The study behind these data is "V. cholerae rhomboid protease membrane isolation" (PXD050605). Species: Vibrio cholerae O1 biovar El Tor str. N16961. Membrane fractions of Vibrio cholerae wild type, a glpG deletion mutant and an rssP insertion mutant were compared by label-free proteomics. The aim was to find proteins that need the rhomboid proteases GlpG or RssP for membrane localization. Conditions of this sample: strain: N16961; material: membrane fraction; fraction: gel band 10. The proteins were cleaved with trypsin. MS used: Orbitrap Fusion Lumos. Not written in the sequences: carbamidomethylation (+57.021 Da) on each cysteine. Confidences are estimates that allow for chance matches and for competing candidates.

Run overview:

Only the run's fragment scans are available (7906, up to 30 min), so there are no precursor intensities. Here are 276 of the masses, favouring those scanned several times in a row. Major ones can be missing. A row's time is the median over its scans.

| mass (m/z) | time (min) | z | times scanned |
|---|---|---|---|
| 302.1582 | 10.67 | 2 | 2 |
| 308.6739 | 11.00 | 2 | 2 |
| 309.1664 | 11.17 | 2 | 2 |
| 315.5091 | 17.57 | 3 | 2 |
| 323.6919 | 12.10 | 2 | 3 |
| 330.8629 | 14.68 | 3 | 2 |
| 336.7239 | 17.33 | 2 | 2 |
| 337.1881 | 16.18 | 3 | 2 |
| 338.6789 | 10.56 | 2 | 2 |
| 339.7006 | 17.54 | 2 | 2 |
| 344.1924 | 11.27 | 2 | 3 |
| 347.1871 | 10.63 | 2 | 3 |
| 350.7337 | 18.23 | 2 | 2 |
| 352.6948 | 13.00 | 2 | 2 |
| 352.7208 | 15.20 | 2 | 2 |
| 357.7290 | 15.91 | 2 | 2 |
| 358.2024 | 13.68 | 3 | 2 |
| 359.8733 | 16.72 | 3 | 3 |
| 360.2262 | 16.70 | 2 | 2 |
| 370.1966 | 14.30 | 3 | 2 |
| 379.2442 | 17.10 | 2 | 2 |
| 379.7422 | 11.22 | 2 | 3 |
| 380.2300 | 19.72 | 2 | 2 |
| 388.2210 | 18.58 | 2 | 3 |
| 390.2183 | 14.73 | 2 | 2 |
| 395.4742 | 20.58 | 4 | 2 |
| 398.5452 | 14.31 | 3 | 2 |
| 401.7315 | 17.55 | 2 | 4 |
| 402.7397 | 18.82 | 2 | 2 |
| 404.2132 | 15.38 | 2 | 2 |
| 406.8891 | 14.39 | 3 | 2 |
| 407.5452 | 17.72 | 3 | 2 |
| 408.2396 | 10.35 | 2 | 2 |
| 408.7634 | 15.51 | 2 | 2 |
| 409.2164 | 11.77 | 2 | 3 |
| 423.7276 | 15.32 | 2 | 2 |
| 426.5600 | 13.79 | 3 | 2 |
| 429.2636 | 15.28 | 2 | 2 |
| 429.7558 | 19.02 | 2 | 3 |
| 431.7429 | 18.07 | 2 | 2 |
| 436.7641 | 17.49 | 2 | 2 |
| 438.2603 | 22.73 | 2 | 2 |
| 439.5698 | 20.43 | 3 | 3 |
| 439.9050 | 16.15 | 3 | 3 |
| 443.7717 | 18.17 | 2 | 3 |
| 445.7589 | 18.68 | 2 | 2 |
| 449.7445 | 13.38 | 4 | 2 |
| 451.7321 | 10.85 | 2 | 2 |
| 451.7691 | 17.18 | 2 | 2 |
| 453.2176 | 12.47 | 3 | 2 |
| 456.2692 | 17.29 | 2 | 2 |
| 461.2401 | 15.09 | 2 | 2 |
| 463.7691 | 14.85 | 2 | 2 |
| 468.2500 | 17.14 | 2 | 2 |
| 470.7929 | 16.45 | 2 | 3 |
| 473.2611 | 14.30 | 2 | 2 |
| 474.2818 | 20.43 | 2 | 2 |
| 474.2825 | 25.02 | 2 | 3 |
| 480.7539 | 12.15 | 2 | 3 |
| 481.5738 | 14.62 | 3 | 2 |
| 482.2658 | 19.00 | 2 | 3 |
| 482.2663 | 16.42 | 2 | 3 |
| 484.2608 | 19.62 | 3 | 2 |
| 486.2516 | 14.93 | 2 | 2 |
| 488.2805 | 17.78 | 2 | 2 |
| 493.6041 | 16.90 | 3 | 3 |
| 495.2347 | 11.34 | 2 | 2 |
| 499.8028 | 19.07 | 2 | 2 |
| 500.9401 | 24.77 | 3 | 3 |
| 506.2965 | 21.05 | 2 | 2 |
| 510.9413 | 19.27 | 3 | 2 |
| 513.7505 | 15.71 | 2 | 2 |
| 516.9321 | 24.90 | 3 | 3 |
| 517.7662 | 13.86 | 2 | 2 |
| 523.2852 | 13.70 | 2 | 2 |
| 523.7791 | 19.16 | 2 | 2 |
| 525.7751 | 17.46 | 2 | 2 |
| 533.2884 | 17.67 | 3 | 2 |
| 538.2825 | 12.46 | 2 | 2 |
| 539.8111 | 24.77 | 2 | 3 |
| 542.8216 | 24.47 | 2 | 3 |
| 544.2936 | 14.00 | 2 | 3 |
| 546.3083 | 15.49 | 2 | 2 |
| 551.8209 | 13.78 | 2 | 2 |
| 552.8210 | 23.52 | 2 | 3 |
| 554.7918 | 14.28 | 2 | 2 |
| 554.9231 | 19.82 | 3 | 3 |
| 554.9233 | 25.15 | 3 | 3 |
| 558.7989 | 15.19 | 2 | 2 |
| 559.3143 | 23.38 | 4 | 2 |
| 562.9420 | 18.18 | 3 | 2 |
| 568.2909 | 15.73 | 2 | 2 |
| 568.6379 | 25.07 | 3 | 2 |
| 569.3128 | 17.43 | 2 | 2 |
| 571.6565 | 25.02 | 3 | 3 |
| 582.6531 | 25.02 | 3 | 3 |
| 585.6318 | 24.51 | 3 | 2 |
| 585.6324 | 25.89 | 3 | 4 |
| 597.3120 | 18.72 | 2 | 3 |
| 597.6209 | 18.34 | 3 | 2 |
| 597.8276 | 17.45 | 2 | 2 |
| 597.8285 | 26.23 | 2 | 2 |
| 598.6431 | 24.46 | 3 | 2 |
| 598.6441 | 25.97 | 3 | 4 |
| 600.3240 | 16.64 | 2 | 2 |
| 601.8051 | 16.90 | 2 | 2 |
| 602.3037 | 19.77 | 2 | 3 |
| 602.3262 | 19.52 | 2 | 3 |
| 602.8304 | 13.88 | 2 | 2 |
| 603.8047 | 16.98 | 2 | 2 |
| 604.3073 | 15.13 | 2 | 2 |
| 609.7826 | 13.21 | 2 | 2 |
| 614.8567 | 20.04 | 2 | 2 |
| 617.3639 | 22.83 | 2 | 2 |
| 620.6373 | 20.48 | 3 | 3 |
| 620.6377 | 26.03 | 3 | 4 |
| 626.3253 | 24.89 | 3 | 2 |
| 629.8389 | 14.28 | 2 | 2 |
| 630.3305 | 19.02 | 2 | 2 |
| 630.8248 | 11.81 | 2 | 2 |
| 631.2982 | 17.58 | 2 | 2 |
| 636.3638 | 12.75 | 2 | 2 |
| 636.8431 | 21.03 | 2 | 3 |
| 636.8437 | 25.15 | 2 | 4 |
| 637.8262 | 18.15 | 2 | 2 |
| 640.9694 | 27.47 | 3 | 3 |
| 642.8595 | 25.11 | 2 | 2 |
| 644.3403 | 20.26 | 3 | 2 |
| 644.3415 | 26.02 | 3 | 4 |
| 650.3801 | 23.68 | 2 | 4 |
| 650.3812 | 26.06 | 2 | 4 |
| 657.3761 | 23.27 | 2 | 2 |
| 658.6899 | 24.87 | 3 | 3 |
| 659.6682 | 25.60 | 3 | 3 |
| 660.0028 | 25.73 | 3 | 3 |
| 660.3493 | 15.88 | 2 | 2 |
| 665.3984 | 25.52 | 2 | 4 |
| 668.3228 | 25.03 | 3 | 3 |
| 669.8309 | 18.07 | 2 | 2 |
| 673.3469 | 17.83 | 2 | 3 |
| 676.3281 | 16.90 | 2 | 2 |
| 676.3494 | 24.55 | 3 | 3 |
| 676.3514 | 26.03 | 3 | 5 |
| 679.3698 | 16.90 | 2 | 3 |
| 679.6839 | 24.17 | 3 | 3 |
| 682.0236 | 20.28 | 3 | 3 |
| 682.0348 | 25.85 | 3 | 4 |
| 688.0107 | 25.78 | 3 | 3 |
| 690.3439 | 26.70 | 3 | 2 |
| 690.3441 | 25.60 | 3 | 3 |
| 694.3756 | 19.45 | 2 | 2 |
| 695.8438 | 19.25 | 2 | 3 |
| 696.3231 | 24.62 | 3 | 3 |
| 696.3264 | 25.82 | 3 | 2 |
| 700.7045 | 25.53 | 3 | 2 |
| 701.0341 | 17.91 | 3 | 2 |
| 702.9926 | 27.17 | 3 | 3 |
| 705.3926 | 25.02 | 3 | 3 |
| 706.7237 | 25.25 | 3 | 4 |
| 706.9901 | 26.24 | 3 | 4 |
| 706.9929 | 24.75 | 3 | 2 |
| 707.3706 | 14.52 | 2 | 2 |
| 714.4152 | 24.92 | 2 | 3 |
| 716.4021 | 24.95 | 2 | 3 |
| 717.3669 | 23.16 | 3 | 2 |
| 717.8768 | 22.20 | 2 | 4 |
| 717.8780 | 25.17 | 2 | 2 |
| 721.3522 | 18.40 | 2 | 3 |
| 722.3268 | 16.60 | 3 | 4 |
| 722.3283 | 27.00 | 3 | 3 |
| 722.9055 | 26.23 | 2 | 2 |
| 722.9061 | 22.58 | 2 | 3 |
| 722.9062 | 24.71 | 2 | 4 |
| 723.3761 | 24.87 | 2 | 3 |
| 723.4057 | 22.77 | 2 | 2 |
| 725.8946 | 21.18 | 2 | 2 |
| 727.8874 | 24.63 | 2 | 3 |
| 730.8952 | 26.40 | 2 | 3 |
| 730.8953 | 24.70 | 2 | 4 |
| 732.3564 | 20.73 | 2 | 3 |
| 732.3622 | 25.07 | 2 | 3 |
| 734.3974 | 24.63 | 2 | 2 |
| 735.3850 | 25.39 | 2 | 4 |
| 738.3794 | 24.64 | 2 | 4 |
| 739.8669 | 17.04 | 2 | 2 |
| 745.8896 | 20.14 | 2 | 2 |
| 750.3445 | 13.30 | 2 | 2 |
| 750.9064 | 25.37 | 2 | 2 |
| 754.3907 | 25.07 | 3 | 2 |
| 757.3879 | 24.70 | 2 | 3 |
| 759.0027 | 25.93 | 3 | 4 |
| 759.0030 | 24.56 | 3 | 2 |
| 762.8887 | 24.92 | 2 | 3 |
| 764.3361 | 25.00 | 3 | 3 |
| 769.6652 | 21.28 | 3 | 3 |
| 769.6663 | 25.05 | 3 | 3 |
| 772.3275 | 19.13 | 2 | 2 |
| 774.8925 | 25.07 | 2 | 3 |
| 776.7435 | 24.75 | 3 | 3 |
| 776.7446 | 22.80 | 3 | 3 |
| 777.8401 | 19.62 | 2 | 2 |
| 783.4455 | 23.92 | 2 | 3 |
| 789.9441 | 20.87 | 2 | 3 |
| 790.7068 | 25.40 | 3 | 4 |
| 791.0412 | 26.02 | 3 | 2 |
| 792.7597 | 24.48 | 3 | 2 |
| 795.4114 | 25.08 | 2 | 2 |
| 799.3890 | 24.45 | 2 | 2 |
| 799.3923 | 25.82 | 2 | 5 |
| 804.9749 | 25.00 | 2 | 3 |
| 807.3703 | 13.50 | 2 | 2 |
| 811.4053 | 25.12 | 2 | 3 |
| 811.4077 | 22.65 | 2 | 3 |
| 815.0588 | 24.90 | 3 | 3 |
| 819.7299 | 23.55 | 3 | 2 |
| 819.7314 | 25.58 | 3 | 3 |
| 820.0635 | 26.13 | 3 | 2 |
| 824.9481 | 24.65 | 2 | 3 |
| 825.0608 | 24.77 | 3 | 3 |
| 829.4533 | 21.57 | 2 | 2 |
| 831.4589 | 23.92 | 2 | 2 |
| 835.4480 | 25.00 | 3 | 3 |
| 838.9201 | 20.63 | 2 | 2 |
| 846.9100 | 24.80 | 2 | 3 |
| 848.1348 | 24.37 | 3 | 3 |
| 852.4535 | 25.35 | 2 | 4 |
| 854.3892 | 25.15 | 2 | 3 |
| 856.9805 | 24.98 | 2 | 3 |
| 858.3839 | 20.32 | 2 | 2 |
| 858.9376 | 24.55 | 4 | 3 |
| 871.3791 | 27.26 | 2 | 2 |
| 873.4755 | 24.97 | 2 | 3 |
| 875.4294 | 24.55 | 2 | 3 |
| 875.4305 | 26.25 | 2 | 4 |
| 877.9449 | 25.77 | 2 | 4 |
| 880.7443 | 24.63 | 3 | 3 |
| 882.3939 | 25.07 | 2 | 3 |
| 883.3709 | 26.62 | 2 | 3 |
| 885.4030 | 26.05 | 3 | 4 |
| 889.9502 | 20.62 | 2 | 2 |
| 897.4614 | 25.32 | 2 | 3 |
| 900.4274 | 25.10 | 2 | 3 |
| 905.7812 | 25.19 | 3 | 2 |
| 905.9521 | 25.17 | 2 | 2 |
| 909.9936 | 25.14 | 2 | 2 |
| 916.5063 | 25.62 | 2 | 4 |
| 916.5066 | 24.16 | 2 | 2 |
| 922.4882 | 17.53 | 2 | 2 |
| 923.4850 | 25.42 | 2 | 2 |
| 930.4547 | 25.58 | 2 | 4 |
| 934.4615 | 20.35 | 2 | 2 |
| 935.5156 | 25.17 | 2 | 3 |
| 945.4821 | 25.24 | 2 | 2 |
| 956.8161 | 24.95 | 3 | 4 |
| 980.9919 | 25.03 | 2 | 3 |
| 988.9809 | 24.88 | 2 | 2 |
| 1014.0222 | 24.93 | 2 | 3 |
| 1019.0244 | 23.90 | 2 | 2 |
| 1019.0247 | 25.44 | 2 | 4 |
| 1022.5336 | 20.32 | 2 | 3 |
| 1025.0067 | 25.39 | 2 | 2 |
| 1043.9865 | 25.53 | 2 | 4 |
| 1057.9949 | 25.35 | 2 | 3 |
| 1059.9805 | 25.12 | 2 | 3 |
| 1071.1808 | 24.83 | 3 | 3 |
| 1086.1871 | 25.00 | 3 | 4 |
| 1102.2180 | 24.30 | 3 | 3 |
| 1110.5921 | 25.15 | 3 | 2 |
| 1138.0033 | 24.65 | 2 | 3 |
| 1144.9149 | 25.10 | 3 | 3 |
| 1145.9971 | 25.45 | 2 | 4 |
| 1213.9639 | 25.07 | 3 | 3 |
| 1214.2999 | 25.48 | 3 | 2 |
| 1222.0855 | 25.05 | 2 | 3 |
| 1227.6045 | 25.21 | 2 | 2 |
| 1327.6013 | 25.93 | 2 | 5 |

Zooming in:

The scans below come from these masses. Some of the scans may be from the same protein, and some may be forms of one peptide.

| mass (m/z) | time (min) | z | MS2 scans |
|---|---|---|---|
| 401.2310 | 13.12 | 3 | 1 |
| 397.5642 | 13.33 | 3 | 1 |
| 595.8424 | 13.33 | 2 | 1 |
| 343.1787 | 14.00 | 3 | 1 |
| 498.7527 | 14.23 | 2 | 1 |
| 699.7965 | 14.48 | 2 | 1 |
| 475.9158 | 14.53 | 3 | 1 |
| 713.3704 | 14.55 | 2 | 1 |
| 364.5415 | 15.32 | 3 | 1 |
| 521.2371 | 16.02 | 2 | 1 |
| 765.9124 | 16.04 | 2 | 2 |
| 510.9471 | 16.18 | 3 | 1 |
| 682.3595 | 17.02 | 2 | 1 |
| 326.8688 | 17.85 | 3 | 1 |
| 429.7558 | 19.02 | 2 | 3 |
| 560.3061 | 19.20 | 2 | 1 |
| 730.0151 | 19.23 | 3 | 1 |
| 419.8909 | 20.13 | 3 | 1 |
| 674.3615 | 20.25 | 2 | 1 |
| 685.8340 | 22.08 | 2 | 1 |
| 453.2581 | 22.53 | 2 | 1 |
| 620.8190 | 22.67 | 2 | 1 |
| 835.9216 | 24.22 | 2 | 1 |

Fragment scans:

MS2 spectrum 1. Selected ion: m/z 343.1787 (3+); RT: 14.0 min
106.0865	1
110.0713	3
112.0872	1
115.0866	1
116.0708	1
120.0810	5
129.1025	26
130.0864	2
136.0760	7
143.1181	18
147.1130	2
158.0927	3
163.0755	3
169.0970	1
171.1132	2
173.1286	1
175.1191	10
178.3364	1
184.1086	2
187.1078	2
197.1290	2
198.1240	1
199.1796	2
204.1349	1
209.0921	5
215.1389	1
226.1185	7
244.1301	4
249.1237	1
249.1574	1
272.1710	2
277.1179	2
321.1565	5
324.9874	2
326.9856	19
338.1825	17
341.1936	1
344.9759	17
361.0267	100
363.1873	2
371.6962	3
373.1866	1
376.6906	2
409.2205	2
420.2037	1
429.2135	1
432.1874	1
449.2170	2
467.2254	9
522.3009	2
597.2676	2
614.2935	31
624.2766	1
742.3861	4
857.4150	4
Shortlist: {"AVDKFEYR": 0.99}
Source protein: RNA polymerase sigma factor RpoD (rpoD, Q9KUK1)
Fragment annotation: {"y4": 614.2935, "a2": 143.1181, "y2": 338.1825, "y1": 175.1191, "y3": 467.2254, "imm(Y)": 136.0760, "imm(F)": 120.0810, "y2-NH3": 321.1565, "y6": 857.4150, "y5": 742.3861, "y1-NH3": 158.0927, "y5^2+": 371.6962, "y5-NH3^2+": 363.1873, "y3-H2O": 449.2170, "b2": 171.1132, "y4-NH3": 597.2676, "y6^2+": 429.2135, "y6-H2O^2+": 420.2037, "imm(R-NH3)": 112.0872}

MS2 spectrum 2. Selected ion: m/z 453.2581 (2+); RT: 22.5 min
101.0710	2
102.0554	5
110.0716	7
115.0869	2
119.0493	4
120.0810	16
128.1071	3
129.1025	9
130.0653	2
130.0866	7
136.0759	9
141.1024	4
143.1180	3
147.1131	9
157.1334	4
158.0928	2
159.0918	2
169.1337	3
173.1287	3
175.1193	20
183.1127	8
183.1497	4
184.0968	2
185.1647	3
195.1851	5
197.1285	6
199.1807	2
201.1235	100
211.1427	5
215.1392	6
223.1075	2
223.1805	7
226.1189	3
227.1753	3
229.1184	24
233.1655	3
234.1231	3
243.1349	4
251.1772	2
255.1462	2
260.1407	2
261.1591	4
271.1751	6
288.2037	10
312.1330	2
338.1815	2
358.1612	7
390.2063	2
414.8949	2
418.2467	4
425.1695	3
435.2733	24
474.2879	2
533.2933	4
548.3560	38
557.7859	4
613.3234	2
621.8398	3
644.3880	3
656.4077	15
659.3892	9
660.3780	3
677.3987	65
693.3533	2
Shortlist: {"DLEIFIR": 0.99}
Source protein: Threonine--tRNA ligase (thrS, Q9KMN7)
Fragment annotation: {"a2": 201.1235, "y5": 677.3987, "y4": 548.3560, "b2": 229.1184, "y3": 435.2733, "y1": 175.1193, "imm(F)": 120.0810, "y2": 288.2037, "y5-H2O": 659.3892, "b3": 358.1612, "internal LE-CO": 215.1392, "y2-NH3": 271.1751, "imm(E)": 102.0554, "internal LE": 243.1349, "internal IF": 261.1591, "y3-NH3": 418.2467, "internal IF-CO": 233.1655, "y5-NH3": 660.3780, "y1-NH3": 158.0928}

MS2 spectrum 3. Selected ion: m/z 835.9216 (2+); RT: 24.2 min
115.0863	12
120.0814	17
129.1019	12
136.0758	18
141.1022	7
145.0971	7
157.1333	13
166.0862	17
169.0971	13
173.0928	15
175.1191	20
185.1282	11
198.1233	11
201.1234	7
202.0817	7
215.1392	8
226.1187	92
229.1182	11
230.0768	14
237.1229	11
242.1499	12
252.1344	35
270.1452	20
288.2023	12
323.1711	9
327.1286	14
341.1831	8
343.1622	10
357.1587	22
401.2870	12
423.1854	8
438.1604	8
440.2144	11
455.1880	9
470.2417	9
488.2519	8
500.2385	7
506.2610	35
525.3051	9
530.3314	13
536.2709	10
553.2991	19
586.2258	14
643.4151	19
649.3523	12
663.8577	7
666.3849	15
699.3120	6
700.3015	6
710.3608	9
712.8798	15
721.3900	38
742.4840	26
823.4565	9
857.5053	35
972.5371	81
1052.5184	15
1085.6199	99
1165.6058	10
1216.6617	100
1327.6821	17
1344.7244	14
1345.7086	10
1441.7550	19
Shortlist: {"NDPQMLDDVIEIIR": 0.99}
Source protein: Flagellar secretion chaperone FliS (fliS, Q9KQ65)
Fragment annotation: {"y10": 1216.6617, "y9": 1085.6199, "internal PQ": 226.1187, "y8": 972.5371, "y12^2+": 721.3900, "y7": 857.5053, "y6": 742.4840, "internal PQM": 357.1587, "y1": 175.1191, "y12": 1441.7550, "y5": 643.4151, "y11-NH3": 1327.6821, "y12-NH3^2+": 712.8798, "b3": 327.1286, "b2": 230.0768, "y11": 1344.7244, "b5": 586.2258, "y4": 530.3314, "y2": 288.2023, "y3": 401.2870, "internal PQ-CO": 198.1233, "internal LD": 229.1182, "internal PQML": 470.2417, "b4": 455.1880, "b4-NH3": 438.1604, "a2": 202.0817, "y11-H2O^2+": 663.8577, "internal LD-CO": 201.1234, "b6": 699.3120, "internal PQMLDD": 700.3015}

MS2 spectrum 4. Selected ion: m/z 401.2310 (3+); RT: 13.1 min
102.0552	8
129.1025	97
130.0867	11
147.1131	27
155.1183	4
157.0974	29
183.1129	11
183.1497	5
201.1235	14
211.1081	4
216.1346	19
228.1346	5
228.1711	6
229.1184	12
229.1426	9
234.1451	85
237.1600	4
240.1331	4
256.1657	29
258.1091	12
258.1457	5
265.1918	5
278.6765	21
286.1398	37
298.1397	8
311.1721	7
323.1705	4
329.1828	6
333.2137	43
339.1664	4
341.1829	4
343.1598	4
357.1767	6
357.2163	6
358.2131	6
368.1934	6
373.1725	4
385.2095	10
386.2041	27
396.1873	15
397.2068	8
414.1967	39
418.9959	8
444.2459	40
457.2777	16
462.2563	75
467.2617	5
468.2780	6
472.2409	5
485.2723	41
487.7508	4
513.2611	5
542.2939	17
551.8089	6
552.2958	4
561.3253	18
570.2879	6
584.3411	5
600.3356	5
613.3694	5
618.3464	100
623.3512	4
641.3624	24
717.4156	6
Shortlist: {"VKEGAVGVEVSK": 0.99}
Source protein: Signal recognition particle protein (ffh, Q9KUG1)
Fragment annotation: {"y6": 618.3464, "y1-H2O": 129.1025, "y2": 234.1451, "y4": 462.2563, "y3": 333.2137, "b5": 485.2723, "y4-H2O": 444.2459, "internal GVE": 286.1398, "internal VGV": 256.1657, "internal VG": 157.0974, "y1": 147.1131, "internal KEGA": 386.2041, "b7": 641.3624, "y2-H2O": 216.1346, "y5": 561.3253, "a5": 457.2777, "internal VE-CO": 201.1235, "internal EGA": 258.1091, "internal VE": 229.1184, "y1-NH3": 130.0867, "internal VGVE": 385.2095, "imm(E)": 102.0552, "b4-NH3": 397.2068, "y7": 717.4156, "internal EGAV": 357.1767, "b3": 357.2163, "y11^2+": 551.8089, "b2": 228.1711, "internal KE": 258.1457, "b5-H2O": 467.2617, "b6": 584.3411, "y6-H2O": 600.3356, "internal GAV": 228.1346, "a7": 613.3694, "b7-H2O": 623.3512, "internal KE-H2O": 240.1331, "internal VE-H2O": 211.1081}

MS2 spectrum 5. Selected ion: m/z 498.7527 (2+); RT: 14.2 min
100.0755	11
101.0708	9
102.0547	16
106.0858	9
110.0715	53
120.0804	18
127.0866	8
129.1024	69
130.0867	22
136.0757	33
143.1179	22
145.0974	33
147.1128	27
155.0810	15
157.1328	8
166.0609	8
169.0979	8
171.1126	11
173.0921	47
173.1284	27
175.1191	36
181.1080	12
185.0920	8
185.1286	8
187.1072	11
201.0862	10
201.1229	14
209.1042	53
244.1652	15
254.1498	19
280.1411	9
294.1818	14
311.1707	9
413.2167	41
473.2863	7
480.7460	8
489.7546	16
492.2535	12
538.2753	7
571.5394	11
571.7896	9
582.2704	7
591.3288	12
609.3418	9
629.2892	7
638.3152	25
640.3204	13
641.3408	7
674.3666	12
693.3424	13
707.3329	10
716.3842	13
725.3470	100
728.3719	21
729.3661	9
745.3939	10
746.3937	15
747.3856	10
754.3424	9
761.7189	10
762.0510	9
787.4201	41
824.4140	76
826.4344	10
Shortlist: {"ATVSTNEFK": 0.99}
Source protein: Elongation factor P (efp, Q9KNS1)
Fragment annotation: {"y6": 725.3470, "y7": 824.4140, "y1-H2O": 129.1024, "b2": 173.0921, "a2": 145.0974, "y1": 147.1128, "y5": 638.3152, "y1-NH3": 130.0867, "b3-H2O": 254.1498, "imm(F)": 120.0804, "imm(E)": 102.0547, "b2-H2O": 155.0810, "a3": 244.1652, "y2": 294.1818, "y6-H2O": 707.3329}

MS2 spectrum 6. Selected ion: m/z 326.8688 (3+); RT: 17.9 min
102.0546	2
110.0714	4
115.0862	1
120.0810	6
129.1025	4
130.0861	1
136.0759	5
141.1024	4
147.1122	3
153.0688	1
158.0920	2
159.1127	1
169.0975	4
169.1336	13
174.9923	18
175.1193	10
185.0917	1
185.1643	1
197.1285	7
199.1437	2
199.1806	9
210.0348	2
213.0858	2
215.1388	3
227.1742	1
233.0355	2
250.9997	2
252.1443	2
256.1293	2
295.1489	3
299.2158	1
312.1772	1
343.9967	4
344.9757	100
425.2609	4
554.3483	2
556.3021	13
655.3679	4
Shortlist: {"LIPVMIHR": 0.99}
Source protein: Threonine--tRNA ligase (thrS, Q9KMN7)
Fragment annotation: {"y4": 556.3021, "y1": 175.1193, "a2": 199.1806, "y5": 655.3679, "imm(H)": 110.0714, "y3": 425.2609, "y2-NH3": 295.1489, "y1-NH3": 158.0920, "y2": 312.1772, "b2": 227.1742}

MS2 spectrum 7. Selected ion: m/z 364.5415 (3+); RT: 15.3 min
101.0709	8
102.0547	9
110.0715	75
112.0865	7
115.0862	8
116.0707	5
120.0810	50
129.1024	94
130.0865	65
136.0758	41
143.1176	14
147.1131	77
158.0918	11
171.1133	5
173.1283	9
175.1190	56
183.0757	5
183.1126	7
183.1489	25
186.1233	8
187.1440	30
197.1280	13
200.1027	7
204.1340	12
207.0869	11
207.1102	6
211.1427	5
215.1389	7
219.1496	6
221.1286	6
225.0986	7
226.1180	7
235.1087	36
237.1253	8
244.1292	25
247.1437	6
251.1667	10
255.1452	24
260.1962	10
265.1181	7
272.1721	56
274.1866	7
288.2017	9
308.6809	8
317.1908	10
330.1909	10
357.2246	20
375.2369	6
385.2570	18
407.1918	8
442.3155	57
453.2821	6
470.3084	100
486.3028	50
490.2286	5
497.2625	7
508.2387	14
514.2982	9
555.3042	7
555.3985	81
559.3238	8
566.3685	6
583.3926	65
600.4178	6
Shortlist: unknown

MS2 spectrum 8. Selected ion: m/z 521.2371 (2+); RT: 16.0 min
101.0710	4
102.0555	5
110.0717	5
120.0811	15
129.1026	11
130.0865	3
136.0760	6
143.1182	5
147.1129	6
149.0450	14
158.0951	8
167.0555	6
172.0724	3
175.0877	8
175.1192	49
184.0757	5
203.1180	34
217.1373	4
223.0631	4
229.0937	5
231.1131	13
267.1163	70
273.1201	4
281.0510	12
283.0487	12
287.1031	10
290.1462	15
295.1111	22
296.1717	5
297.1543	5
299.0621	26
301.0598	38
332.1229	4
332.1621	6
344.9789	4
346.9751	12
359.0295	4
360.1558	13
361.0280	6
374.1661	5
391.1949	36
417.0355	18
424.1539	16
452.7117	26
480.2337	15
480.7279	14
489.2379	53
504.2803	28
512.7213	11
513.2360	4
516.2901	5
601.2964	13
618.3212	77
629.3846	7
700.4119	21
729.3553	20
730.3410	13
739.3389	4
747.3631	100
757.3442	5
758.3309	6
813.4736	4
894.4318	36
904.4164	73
Shortlist: {"M[+15.9949]FENLTDR": 0.99}
Source protein: Signal recognition particle protein (ffh, Q9KUG1)
Fragment annotation: {"y6": 747.3631, "y5": 618.3212, "a2": 267.1163, "prec-CH4SO^2+": 489.2379, "y1": 175.1192, "y3": 391.1949, "y7": 894.4318, "y4": 504.2803, "b2": 295.1111, "y6-H2O": 729.3553, "b3": 424.1539, "y2": 290.1462, "imm(F)": 120.0811, "y5-NH3": 601.2964, "b2-CH4SO": 231.1131, "y6-NH3": 730.3410, "b3-CH4SO": 360.1558, "prec-NH3^2+": 512.7213, "y1-NH3": 158.0951, "imm(E)": 102.0555, "y3-NH3": 374.1661, "y2-NH3": 273.1201}

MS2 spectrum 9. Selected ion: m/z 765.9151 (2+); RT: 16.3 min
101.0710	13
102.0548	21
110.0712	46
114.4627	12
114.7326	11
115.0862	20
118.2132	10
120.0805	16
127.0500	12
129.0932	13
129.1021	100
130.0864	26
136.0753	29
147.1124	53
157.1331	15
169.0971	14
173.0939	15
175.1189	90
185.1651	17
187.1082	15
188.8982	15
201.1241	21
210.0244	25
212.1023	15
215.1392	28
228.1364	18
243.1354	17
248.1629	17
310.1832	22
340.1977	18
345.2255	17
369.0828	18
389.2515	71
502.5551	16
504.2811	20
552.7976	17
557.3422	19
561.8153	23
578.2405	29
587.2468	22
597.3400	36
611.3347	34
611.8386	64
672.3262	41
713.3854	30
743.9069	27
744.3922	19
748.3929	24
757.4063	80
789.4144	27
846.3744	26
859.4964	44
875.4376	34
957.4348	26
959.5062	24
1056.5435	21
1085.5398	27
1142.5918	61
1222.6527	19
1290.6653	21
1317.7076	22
Shortlist: {"GRLTEDNIKDTLR": 0.90}
Source protein: Signal recognition particle protein (ffh, Q9KUG1)
Fragment annotation: {"y1": 175.1189, "prec-NH3^2+": 757.4063, "y3": 389.2515, "b10": 1142.5918, "y7": 859.4964, "b6": 672.3262, "y9-H2O": 1085.5398, "b3-NH3": 310.1832, "y11": 1317.7076, "imm(E)": 102.0548, "y4": 504.2811}

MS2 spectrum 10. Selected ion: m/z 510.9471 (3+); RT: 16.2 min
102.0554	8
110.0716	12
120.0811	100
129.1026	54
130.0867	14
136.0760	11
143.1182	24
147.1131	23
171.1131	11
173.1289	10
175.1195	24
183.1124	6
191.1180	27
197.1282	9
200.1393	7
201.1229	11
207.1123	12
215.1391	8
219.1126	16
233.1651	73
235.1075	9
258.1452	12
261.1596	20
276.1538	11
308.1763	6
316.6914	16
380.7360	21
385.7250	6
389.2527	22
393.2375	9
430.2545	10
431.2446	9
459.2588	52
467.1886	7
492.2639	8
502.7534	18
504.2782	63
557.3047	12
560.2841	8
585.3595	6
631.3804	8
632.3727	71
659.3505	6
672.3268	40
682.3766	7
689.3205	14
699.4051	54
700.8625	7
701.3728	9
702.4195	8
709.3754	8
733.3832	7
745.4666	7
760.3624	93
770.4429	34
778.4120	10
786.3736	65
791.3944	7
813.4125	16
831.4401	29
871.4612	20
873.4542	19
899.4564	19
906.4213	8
The same neutral mass as scan 9, at another charge and at about the same time. Recurring here: that scan's b6, y1, y3 and y4.
Shortlist: {"GRLTEDNIKDTLR": 0.99}
Source protein: Signal recognition particle protein (ffh, Q9KUG1)
Fragment annotation: {"y5": 632.3727, "b7": 786.3736, "y4": 504.2782, "b6": 672.3268, "y1": 175.1195, "y3": 389.2527, "a8": 871.4612, "b8": 899.4564, "y5^2+": 316.6914, "b5": 557.3047, "y7^2+": 430.2545, "imm(E)": 102.0554, "y6": 745.4666, "y5-NH3^2+": 308.1763, "y11^2+": 659.3505}

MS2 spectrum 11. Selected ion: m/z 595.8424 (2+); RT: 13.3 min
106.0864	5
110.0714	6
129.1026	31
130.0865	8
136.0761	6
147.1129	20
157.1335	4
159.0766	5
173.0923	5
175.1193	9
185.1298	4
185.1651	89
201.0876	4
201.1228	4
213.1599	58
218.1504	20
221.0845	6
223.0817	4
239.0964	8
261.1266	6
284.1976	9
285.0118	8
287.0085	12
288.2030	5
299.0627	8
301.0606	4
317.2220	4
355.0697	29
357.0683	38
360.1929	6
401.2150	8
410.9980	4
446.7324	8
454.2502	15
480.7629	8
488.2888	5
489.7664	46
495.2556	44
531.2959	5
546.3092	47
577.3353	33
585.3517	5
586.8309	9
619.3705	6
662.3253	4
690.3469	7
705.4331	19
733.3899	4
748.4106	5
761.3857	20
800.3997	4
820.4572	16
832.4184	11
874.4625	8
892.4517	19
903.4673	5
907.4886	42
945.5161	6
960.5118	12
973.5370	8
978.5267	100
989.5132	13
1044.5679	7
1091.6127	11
Shortlist: {"VLASDKPYVAK": 0.99}
Source protein: RNA polymerase sigma factor RpoD (rpoD, Q9KUK1)
Fragment annotation: {"y9": 978.5267, "a2": 185.1651, "b2": 213.1599, "y10^2+": 546.3092, "y9^2+": 489.7664, "y8": 907.4886, "y5": 577.3353, "y1-H2O": 129.1026, "y2": 218.1504, "y1": 147.1129, "y6": 705.4331, "y7": 820.4572, "y8^2+": 454.2502, "y9-H2O": 960.5118, "y10": 1091.6127, "b3": 284.1976, "y9-H2O^2+": 480.7629, "b8": 874.4625, "b9": 973.5370, "y1-NH3": 130.0865, "b10": 1044.5679, "imm(Y)": 136.0761, "internal PYV": 360.1929, "internal AS": 159.0766, "internal KPYV": 488.2888, "internal LA-CO": 157.1335, "internal LA": 185.1298, "y2-NH3": 201.1228, "y3": 317.2220}

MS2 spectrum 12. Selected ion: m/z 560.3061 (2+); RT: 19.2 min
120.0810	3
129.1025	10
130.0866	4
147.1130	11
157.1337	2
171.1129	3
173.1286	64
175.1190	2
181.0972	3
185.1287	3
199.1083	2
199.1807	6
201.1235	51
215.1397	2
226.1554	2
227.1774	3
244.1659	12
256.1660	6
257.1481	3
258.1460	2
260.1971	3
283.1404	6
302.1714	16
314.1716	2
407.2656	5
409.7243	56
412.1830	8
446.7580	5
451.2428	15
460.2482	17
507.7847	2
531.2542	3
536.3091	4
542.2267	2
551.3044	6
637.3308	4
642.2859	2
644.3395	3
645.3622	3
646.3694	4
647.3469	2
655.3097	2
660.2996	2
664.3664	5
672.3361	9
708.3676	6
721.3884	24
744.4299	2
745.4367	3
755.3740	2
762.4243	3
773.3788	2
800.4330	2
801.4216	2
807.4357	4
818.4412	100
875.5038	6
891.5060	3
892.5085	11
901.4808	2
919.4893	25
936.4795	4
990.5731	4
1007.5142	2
Shortlist: {"SLTPGQEFIK": 0.99}
Source protein: Signal recognition particle protein (ffh, Q9KUG1)
Fragment annotation: {"y7": 818.4412, "a2": 173.1286, "y7^2+": 409.7243, "b2": 201.1235, "y8": 919.4893, "y6": 721.3884, "y8^2+": 460.2482, "b3": 302.1714, "y8-H2O^2+": 451.2428, "y1": 147.1130, "y1-H2O": 129.1025, "internal PGQEFI": 672.3361, "internal PGQE": 412.1830, "internal PGQ": 283.1404, "prec-H2O^2+": 551.3044, "y5": 664.3664, "y3": 407.2656, "y4": 536.3091, "y1-NH3": 130.0866, "internal TP-CO": 171.1129, "y2": 260.1971, "imm(F)": 120.0810, "internal TP-H2O": 181.0972, "y7-H2O": 800.4330, "internal TP": 199.1083, "internal LT": 215.1397, "y8-H2O": 901.4808, "y9-H2O^2+": 507.7847, "y5-NH3": 647.3469, "y7-NH3": 801.4216}

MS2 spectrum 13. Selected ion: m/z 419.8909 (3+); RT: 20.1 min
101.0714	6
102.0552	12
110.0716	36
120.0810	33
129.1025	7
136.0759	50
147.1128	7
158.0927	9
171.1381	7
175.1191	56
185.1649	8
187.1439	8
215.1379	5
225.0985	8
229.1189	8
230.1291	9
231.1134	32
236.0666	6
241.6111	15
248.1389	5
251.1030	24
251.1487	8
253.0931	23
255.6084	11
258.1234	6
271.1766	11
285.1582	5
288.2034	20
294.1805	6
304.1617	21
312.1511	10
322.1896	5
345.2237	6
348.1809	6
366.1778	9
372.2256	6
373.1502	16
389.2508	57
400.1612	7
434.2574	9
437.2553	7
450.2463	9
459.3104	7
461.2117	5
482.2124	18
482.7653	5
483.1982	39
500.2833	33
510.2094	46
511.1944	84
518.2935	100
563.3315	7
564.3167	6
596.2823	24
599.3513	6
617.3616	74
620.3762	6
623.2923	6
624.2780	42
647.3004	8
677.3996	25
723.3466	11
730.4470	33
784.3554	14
Shortlist: {"QFDHLVETLR": 0.99}
Source protein: RNA polymerase sigma factor RpoD (rpoD, Q9KUK1)
Fragment annotation: {"y4": 518.2935, "b4-NH3": 511.1944, "y5": 617.3616, "y3": 389.2508, "y1": 175.1191, "b4-H2O": 510.2094, "b5-NH3": 624.2780, "imm(H)": 110.0716, "y4-H2O": 500.2833, "y6": 730.4470, "imm(F)": 120.0810, "internal DH": 253.0931, "y2": 288.2034, "b3-H2O": 373.1502, "imm(E)": 102.0552, "b4-H2O^2+": 255.6084, "y2-NH3": 271.1766, "b6-NH3": 723.3466, "b5-H2O^2+": 312.1511, "y1-NH3": 158.0927, "internal DHL": 366.1778, "y7^2+": 434.2574, "internal HL": 251.1487, "internal DH-CO": 225.0985, "internal VE": 229.1189, "internal TL-CO": 187.1439, "internal FDH": 400.1612, "a1": 101.0714, "b5-H2O": 623.2923, "b2-H2O": 258.1234, "y3-NH3": 372.2256, "y5-H2O": 599.3513, "a2": 248.1389, "internal TL": 215.1379, "y8-H2O^2+": 482.7653}

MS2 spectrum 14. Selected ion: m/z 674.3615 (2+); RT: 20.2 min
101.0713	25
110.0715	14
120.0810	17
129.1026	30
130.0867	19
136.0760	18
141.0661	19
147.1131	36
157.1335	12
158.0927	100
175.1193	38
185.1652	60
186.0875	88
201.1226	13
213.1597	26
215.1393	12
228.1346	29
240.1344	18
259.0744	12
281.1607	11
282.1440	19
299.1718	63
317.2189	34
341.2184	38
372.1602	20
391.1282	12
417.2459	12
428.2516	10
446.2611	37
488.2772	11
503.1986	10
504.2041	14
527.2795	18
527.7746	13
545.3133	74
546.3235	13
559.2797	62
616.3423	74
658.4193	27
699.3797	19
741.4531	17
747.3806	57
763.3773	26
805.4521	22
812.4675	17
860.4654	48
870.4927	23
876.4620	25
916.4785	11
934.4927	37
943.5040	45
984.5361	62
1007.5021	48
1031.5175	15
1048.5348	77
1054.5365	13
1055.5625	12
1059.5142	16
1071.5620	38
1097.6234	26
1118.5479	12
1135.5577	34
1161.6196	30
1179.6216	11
Shortlist: {"IVQM[+15.9949]LMAGAIER": 0.55, "IVQMLM[+15.9949]AGAIER": 0.40}
The doubt is over which residue is modified.
Source protein: Flagellar secretion chaperone FliS (fliS, Q9KQ65)
Fragment annotation for the leading candidate: {"y1-NH3": 158.0927, "y6": 616.3423, "y10-H2O^2+": 559.2797, "a2": 185.1652, "y7": 747.3806, "y8": 860.4654, "y9": 1007.5021, "y9-CH4SO": 943.5040, "y1": 175.1193, "y10-CH4SO": 1071.5620, "b3": 341.2184, "y10": 1135.5577, "b2": 213.1597, "imm(Q)": 101.0713, "y3": 417.2459, "y4": 488.2772}
Further peaks fit a co-eluting peptide: NALNEM[+15.9949]IVEGIK, 2+, precursor 673.85. Ions: y1 147.1131, b2 186.0875, b3 299.1718, y3 317.2189, y4 446.2611, y7 805.4521, y8 934.4927, y9 1048.5348, y10 1161.6196

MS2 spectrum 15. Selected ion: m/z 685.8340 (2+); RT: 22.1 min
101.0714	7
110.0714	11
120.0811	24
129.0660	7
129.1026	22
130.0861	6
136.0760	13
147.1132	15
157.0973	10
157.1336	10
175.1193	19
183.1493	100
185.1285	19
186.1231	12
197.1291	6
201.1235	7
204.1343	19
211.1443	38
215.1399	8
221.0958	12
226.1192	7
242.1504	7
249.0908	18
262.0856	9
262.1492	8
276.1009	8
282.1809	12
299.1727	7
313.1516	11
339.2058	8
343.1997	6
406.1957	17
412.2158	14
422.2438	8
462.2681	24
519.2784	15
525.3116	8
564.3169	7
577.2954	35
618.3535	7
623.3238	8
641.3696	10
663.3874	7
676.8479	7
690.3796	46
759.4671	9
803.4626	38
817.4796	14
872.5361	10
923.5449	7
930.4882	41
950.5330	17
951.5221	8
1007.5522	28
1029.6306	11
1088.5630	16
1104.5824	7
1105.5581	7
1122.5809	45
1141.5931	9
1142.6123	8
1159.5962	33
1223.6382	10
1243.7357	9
Shortlist: unidentified
Seems to contain ions of: M[+15.9949]TNGFLIDSISR, 2+, precursor 685.34. Ions: y1 175.1193, b2 249.0908, y2 262.1492, y4 462.2681, y5 577.2954, y6 690.3796, y7 803.4626, y8 950.5330, y9 1007.5522

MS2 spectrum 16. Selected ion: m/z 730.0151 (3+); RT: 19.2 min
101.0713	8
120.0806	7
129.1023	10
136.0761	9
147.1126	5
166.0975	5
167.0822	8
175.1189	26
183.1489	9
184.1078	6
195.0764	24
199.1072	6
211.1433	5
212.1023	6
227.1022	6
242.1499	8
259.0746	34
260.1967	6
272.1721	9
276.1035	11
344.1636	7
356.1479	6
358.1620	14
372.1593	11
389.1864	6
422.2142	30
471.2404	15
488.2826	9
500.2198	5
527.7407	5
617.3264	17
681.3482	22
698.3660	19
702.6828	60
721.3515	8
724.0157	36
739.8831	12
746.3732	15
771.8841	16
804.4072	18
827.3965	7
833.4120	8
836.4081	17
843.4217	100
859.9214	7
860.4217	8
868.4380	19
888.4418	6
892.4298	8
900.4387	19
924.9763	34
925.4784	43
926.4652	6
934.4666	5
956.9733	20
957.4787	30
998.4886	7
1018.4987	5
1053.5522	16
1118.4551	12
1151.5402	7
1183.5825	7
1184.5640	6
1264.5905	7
Shortlist: {"QM[+15.9949]LQEM[+15.9949]GREPLPEELAER": 0.99}
Source protein: RNA polymerase sigma factor RpoD (rpoD, Q9KUK1)
Fragment annotation: {"y7": 843.4217, "y16-CH4SO^2+ M+1": 925.4784, "prec-H2O^3+": 724.0157, "y16-CH4SO^2+": 924.9763, "b2-NH3": 259.0746, "y7^2+": 422.2142, "y16^2+ M+1": 957.4787, "y1": 175.1189, "y16^2+": 956.9733, "y12^2+": 698.3660, "y15^2+": 900.4387, "y15-CH4SO^2+": 868.4380, "y14-CH4SO^2+": 804.4072, "y5": 617.3264, "y14^2+": 836.4081, "y13^2+": 771.8841, "y9": 1053.5522, "y6": 746.3732, "y13-CH4SO^2+": 739.8831, "b9-NH3": 1118.4551, "b2": 276.1035, "b3-NH3": 372.1593, "y4": 488.2826, "internal PL-CO": 183.1489, "internal LQ": 242.1499, "a1": 101.0713, "y14-H2O^2+": 827.3965, "b3": 389.1864, "internal PEE": 356.1479, "internal EP": 227.1022, "b2-CH4SO": 212.1023, "internal EP-CO": 199.1072, "b4-NH3": 500.2198, "internal PL": 211.1433}

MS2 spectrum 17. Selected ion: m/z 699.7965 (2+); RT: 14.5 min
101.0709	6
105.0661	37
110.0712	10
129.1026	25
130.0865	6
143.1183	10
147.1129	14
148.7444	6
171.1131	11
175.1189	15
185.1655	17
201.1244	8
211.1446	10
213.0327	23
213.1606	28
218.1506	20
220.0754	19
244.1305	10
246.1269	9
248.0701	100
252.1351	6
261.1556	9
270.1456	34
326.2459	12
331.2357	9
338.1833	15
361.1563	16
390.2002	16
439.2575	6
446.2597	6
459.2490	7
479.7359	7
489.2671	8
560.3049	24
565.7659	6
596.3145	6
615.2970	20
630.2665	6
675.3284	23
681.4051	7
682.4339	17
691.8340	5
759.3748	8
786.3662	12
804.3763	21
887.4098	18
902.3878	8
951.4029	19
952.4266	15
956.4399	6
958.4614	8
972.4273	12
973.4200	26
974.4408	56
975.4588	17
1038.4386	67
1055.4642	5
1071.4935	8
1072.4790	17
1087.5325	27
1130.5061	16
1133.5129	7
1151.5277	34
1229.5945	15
Shortlist: {"SCLSM[+15.9949]EDGGDIAK": 0.99}
Source protein: Flagellar secretion chaperone FliS (fliS, Q9KQ65)
Fragment annotation: {"b2": 248.0701, "y10": 1038.4386, "y10-CH4SO": 974.4408, "y11": 1151.5277, "y11-CH4SO": 1087.5325, "y1-H2O": 129.1026, "y6": 560.3049, "y7": 675.3284, "y8": 804.3763, "y2": 218.1506, "a2": 220.0754, "y9": 951.4029, "y9-CH4SO": 887.4098, "b3": 361.1563, "y1": 147.1129, "y8-H2O": 786.3662, "y3": 331.2357, "y2-NH3": 201.1244, "y11-H2O": 1133.5129, "y1-NH3": 130.0865, "y4": 446.2597}

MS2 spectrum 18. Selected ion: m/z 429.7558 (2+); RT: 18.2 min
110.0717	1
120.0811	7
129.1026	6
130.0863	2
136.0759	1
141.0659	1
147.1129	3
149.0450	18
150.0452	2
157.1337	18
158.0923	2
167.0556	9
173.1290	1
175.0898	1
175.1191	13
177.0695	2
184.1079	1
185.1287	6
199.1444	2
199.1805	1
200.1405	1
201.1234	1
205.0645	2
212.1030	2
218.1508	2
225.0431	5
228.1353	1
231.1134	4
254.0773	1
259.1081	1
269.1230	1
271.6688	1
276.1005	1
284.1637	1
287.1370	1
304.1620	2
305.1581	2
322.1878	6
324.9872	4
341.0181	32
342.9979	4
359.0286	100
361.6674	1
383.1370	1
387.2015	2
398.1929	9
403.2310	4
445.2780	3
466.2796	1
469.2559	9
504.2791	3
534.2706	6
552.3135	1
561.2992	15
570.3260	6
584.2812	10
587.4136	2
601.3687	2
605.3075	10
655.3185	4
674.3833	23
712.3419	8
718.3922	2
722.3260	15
Shortlist: {"AILGSLER": 0.98}
Source protein: Threonine--tRNA ligase (thrS, Q9KMN7)
Fragment annotation: {"y6": 674.3833, "a2": 157.1337, "y5": 561.2992, "y1": 175.1191, "b2": 185.1287, "y4": 504.2791, "y1-NH3": 158.0923, "y2": 304.1620, "y2-NH3": 287.1370}
Further peaks fit a co-eluting peptide: M[+15.9949]GADFFR, 2+, precursor 430.19. Ions: b2 205.0645, b3 276.1005, y2 322.1878, y3 469.2559, y4 584.2812, y5 655.3185, y6 712.3419

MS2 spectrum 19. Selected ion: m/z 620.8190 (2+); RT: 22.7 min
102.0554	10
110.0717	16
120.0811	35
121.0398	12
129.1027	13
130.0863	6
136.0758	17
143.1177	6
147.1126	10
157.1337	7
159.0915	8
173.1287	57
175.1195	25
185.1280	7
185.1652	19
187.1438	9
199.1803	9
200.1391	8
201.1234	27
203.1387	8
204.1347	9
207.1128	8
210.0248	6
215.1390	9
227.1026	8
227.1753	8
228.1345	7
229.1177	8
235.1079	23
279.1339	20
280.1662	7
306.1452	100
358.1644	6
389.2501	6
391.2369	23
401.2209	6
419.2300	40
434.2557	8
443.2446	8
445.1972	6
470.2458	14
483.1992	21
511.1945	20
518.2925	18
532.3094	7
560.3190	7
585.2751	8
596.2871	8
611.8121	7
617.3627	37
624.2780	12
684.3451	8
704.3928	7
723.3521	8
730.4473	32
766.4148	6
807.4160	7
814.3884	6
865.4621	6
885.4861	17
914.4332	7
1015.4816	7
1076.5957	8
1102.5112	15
Relative to scan 13, the neutral mass is about 17.03 Da lighter. The peaks in common include that scan's y1, y3, y4, y5, y6 and y7^2+.
Shortlist: {"[-17.0265]-QFDHLVETLR": 0.99}
Source protein: RNA polymerase sigma factor RpoD (rpoD, Q9KUK1)
Fragment annotation: {"y5": 617.3627, "imm(F)": 120.0811, "y6": 730.4473, "y1": 175.1195, "a4": 483.1992, "b4": 511.1945, "y4": 518.2925, "imm(H)": 110.0717, "b5": 624.2780, "imm(E)": 102.0554, "y7^2+": 434.2557, "b6": 723.3521, "a5": 596.2871, "prec-H2O^2+": 611.8121, "y3": 389.2501}

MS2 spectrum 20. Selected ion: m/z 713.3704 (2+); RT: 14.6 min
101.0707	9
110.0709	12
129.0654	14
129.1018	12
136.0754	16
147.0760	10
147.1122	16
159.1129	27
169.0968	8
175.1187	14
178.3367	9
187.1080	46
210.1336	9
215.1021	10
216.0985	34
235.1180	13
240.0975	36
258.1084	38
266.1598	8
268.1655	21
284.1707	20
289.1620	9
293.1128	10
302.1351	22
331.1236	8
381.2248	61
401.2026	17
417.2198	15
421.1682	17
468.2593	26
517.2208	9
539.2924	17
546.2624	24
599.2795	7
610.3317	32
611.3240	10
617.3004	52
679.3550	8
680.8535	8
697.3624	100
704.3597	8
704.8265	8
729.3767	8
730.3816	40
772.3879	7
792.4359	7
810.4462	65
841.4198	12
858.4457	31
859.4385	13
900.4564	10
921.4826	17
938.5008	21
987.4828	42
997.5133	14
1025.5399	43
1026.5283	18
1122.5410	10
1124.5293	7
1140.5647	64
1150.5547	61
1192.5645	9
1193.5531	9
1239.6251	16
Shortlist: {"VSVDSQLSAASPHK": 0.99}
Source protein: Flagellar secretion chaperone FliS (fliS, Q9KQ65)
Fragment annotation: {"y7": 697.3624, "y8": 810.4462, "y11": 1140.5647, "y3": 381.2248, "b2": 187.1080, "y10": 1025.5399, "internal SQ": 216.0985, "y6": 610.3317, "a2": 159.1129, "y4": 468.2593, "internal SVD": 302.1351, "y9": 938.5008, "b3-H2O": 268.1655, "y2": 284.1707, "y9-NH3": 921.4826, "b4": 401.2026, "y5": 539.2924, "y1": 147.1122, "y12": 1239.6251, "internal PH": 235.1180, "imm(H)": 110.0709, "y1-H2O": 129.1018, "y11-H2O": 1122.5410, "internal VD": 215.1021, "imm(Q)": 101.0707, "internal DSQ": 331.1236, "prec-H2O^2+": 704.3597, "b2-H2O": 169.0968, "y7-H2O": 679.3550, "b7": 729.3767, "y2-H2O": 266.1598, "y8-H2O": 792.4359}

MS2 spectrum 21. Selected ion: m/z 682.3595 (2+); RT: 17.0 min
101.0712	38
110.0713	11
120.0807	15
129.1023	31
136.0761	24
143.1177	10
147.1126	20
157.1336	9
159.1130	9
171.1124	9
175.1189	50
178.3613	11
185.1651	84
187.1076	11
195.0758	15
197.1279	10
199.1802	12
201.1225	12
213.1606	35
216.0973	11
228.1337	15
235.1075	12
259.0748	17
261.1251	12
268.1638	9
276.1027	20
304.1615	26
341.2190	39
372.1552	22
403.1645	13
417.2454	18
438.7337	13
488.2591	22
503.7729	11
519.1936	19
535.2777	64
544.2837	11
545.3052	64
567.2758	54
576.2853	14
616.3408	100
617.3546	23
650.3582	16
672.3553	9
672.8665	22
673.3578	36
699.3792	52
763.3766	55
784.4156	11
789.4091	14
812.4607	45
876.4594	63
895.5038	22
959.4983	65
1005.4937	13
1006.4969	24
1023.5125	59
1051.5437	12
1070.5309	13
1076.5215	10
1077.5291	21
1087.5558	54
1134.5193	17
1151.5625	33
Shortlist: {"IVQM[+15.9949]LM[+15.9949]AGAIER": 0.99}
Source protein: Flagellar secretion chaperone FliS (fliS, Q9KQ65)
Fragment annotation: {"y6": 616.3408, "a2": 185.1651, "y9-CH4SO": 959.4983, "y5": 545.3052, "y8": 876.4594, "y7": 763.3766, "y10-H2O^2+": 567.2758, "y10-CH4SO": 1087.5558, "y7-CH4SO": 699.3792, "y1": 175.1189, "y8-CH4SO": 812.4607, "b3": 341.2190, "imm(Q)": 101.0712, "prec-H2O^2+": 673.3578, "b2": 213.1606, "y10": 1151.5625, "y2": 304.1615, "b4": 488.2591, "internal QM[+15.9949]": 276.1027, "y3": 417.2454, "y10-NH3": 1134.5193, "prec-CH4SO^2+": 650.3582, "internal VQ": 228.1337, "y10^2+": 576.2853, "y9-H2O": 1005.4937, "y8^2+": 438.7337, "internal M[+15.9949]L": 261.1251, "y10-CH4SO^2+": 544.2837}

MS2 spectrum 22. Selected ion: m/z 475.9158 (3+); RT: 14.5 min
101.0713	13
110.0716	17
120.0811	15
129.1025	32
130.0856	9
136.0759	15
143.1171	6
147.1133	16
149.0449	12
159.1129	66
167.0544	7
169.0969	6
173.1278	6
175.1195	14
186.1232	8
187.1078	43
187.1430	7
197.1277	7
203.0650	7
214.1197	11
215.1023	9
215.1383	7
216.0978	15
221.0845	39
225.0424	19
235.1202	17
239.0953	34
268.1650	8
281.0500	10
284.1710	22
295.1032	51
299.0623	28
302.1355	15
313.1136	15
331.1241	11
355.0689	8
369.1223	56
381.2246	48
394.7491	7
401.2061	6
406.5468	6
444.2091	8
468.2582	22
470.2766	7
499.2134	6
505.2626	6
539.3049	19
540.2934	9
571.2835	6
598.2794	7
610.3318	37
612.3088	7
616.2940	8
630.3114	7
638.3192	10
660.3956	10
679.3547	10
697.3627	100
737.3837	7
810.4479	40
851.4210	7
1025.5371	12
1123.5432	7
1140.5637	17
Same neutral mass as scan 20, in a different charge state and at about the same time. The peaks in common include scan 20's y2, y3, y4, y6, y7, y8, y10 and y11.
Shortlist: {"VSVDSQLSAASPHK": 0.99}
Source protein: Flagellar secretion chaperone FliS (fliS, Q9KQ65)
Fragment annotation: {"y7": 697.3627, "a2": 159.1129, "y3": 381.2246, "b2": 187.1078, "y8": 810.4479, "y6": 610.3318, "y1-H2O": 129.1025, "y2": 284.1710, "y4": 468.2582, "internal PH": 235.1202, "y11": 1140.5637, "imm(H)": 110.0716, "y1": 147.1133, "internal DSQ-H2O": 313.1136, "internal SVD": 302.1355, "internal SQ": 216.0978, "imm(Q)": 101.0713, "y10": 1025.5371, "internal DSQ": 331.1241, "y7-H2O": 679.3547, "y1-NH3": 130.0856, "internal VD": 215.1023, "b3-H2O": 268.1650, "internal DSQL": 444.2091, "b6": 616.2940, "y11-NH3": 1123.5432, "b6-H2O": 598.2794, "internal DS": 203.0650, "b4": 401.2061, "b2-H2O": 169.0969}

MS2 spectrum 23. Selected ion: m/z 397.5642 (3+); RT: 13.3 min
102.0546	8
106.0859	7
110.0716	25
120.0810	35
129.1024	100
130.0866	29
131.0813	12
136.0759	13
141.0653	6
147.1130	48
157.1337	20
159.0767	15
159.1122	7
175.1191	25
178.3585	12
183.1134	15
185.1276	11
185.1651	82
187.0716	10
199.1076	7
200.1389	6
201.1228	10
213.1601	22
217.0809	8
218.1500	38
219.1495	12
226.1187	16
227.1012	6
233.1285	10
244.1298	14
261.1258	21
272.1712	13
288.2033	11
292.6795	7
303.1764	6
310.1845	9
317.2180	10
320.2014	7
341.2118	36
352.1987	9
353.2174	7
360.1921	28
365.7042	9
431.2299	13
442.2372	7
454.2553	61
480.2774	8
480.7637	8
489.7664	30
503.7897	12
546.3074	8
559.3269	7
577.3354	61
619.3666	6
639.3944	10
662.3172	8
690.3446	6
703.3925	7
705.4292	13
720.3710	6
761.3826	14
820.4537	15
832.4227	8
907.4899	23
Same neutral mass as scan 11, at another charge and at about the same time. Recurring here: that scan's y2, y3, y5, y6, y7, y8, y9^2+ and y10^2+.
Shortlist: {"VLASDKPYVAK": 0.99}
Source protein: RNA polymerase sigma factor RpoD (rpoD, Q9KUK1)
Fragment annotation: {"y1-H2O": 129.1024, "a2": 185.1651, "y5": 577.3354, "y1": 147.1130, "y2": 218.1500, "y9^2+": 489.7664, "y1-NH3": 130.0866, "internal PYV": 360.1921, "y8": 907.4899, "b2": 213.1601, "internal PY": 261.1258, "internal LA-CO": 157.1337, "y7": 820.4537, "internal AS": 159.0767, "internal DK": 244.1298, "imm(Y)": 136.0759, "internal PYVA": 431.2299, "y6": 705.4292, "internal AS-CO": 131.0813, "internal LA": 185.1276, "internal PY-CO": 233.1285, "y2-NH3": 201.1228, "y3": 317.2180, "y9-H2O^2+": 480.7637, "y10^2+": 546.3074, "y4": 480.2774, "y3^2+": 159.1122, "y6^2+": 353.2174, "y2-H2O": 200.1389, "internal AS-H2O": 141.0653}

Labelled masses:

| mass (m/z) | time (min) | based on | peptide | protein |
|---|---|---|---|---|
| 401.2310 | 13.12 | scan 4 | VKEGAVGVEVSK | ffh |
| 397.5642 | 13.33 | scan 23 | VLASDKPYVAK | rpoD |
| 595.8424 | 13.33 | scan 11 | VLASDKPYVAK | rpoD |
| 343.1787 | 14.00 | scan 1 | AVDKFEYR | rpoD |
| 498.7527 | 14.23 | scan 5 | ATVSTNEFK | efp |
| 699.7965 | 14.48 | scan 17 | SCLSM[+15.9949]EDGGDIAK | fliS |
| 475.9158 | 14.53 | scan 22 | VSVDSQLSAASPHK | fliS |
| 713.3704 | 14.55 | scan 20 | VSVDSQLSAASPHK | fliS |
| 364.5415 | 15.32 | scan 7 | unknown | - |
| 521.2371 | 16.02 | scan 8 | M[+15.9949]FENLTDR | ffh |
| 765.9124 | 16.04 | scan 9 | GRLTEDNIKDTLR | ffh |
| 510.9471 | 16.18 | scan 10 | GRLTEDNIKDTLR | ffh |
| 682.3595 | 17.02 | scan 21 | IVQM[+15.9949]LM[+15.9949]AGAIER | fliS |
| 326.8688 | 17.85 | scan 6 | LIPVMIHR | thrS |
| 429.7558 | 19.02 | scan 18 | AILGSLER | thrS |
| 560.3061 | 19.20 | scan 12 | SLTPGQEFIK | ffh |
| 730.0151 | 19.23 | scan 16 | QM[+15.9949]LQEM[+15.9949]GREPLPEELAER | rpoD |
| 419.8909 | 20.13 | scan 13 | QFDHLVETLR | rpoD |
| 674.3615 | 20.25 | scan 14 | IVQM[+15.9949]LMAGAIER (site uncertain) | fliS |
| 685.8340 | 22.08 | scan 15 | unknown | - |
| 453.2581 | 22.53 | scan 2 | DLEIFIR | thrS |
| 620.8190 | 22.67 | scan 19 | [-17.0265]-QFDHLVETLR | rpoD |
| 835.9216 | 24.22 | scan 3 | NDPQMLDDVIEIIR | fliS |

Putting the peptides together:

- Scans 1, 11, 13, 16, 19 and 23: 4 peptides of RNA polymerase sigma factor RpoD (rpoD, Q9KUK1). These scans cover residues 277-286, 331-341, 427-434 and 481-498 of its 625 residues.
- Scans 2, 6 and 18: 3 peptides of Threonine--tRNA ligase (thrS, Q9KMN7). These scans cover residues 277-283 and 506-521 of its 642 residues.
- Scans 3, 14, 17, 20, 21 and 22: 4 peptides of Flagellar secretion chaperone FliS (fliS, Q9KQ65). These scans cover residues 11-36, 68-80 and 100-113 of its 136 residues.
- Scans 4, 8, 9, 10 and 12: 4 peptides of Signal recognition particle protein (ffh, Q9KUG1). These scans cover residues 1-8, 20-32 and 55-76 of its 461 residues.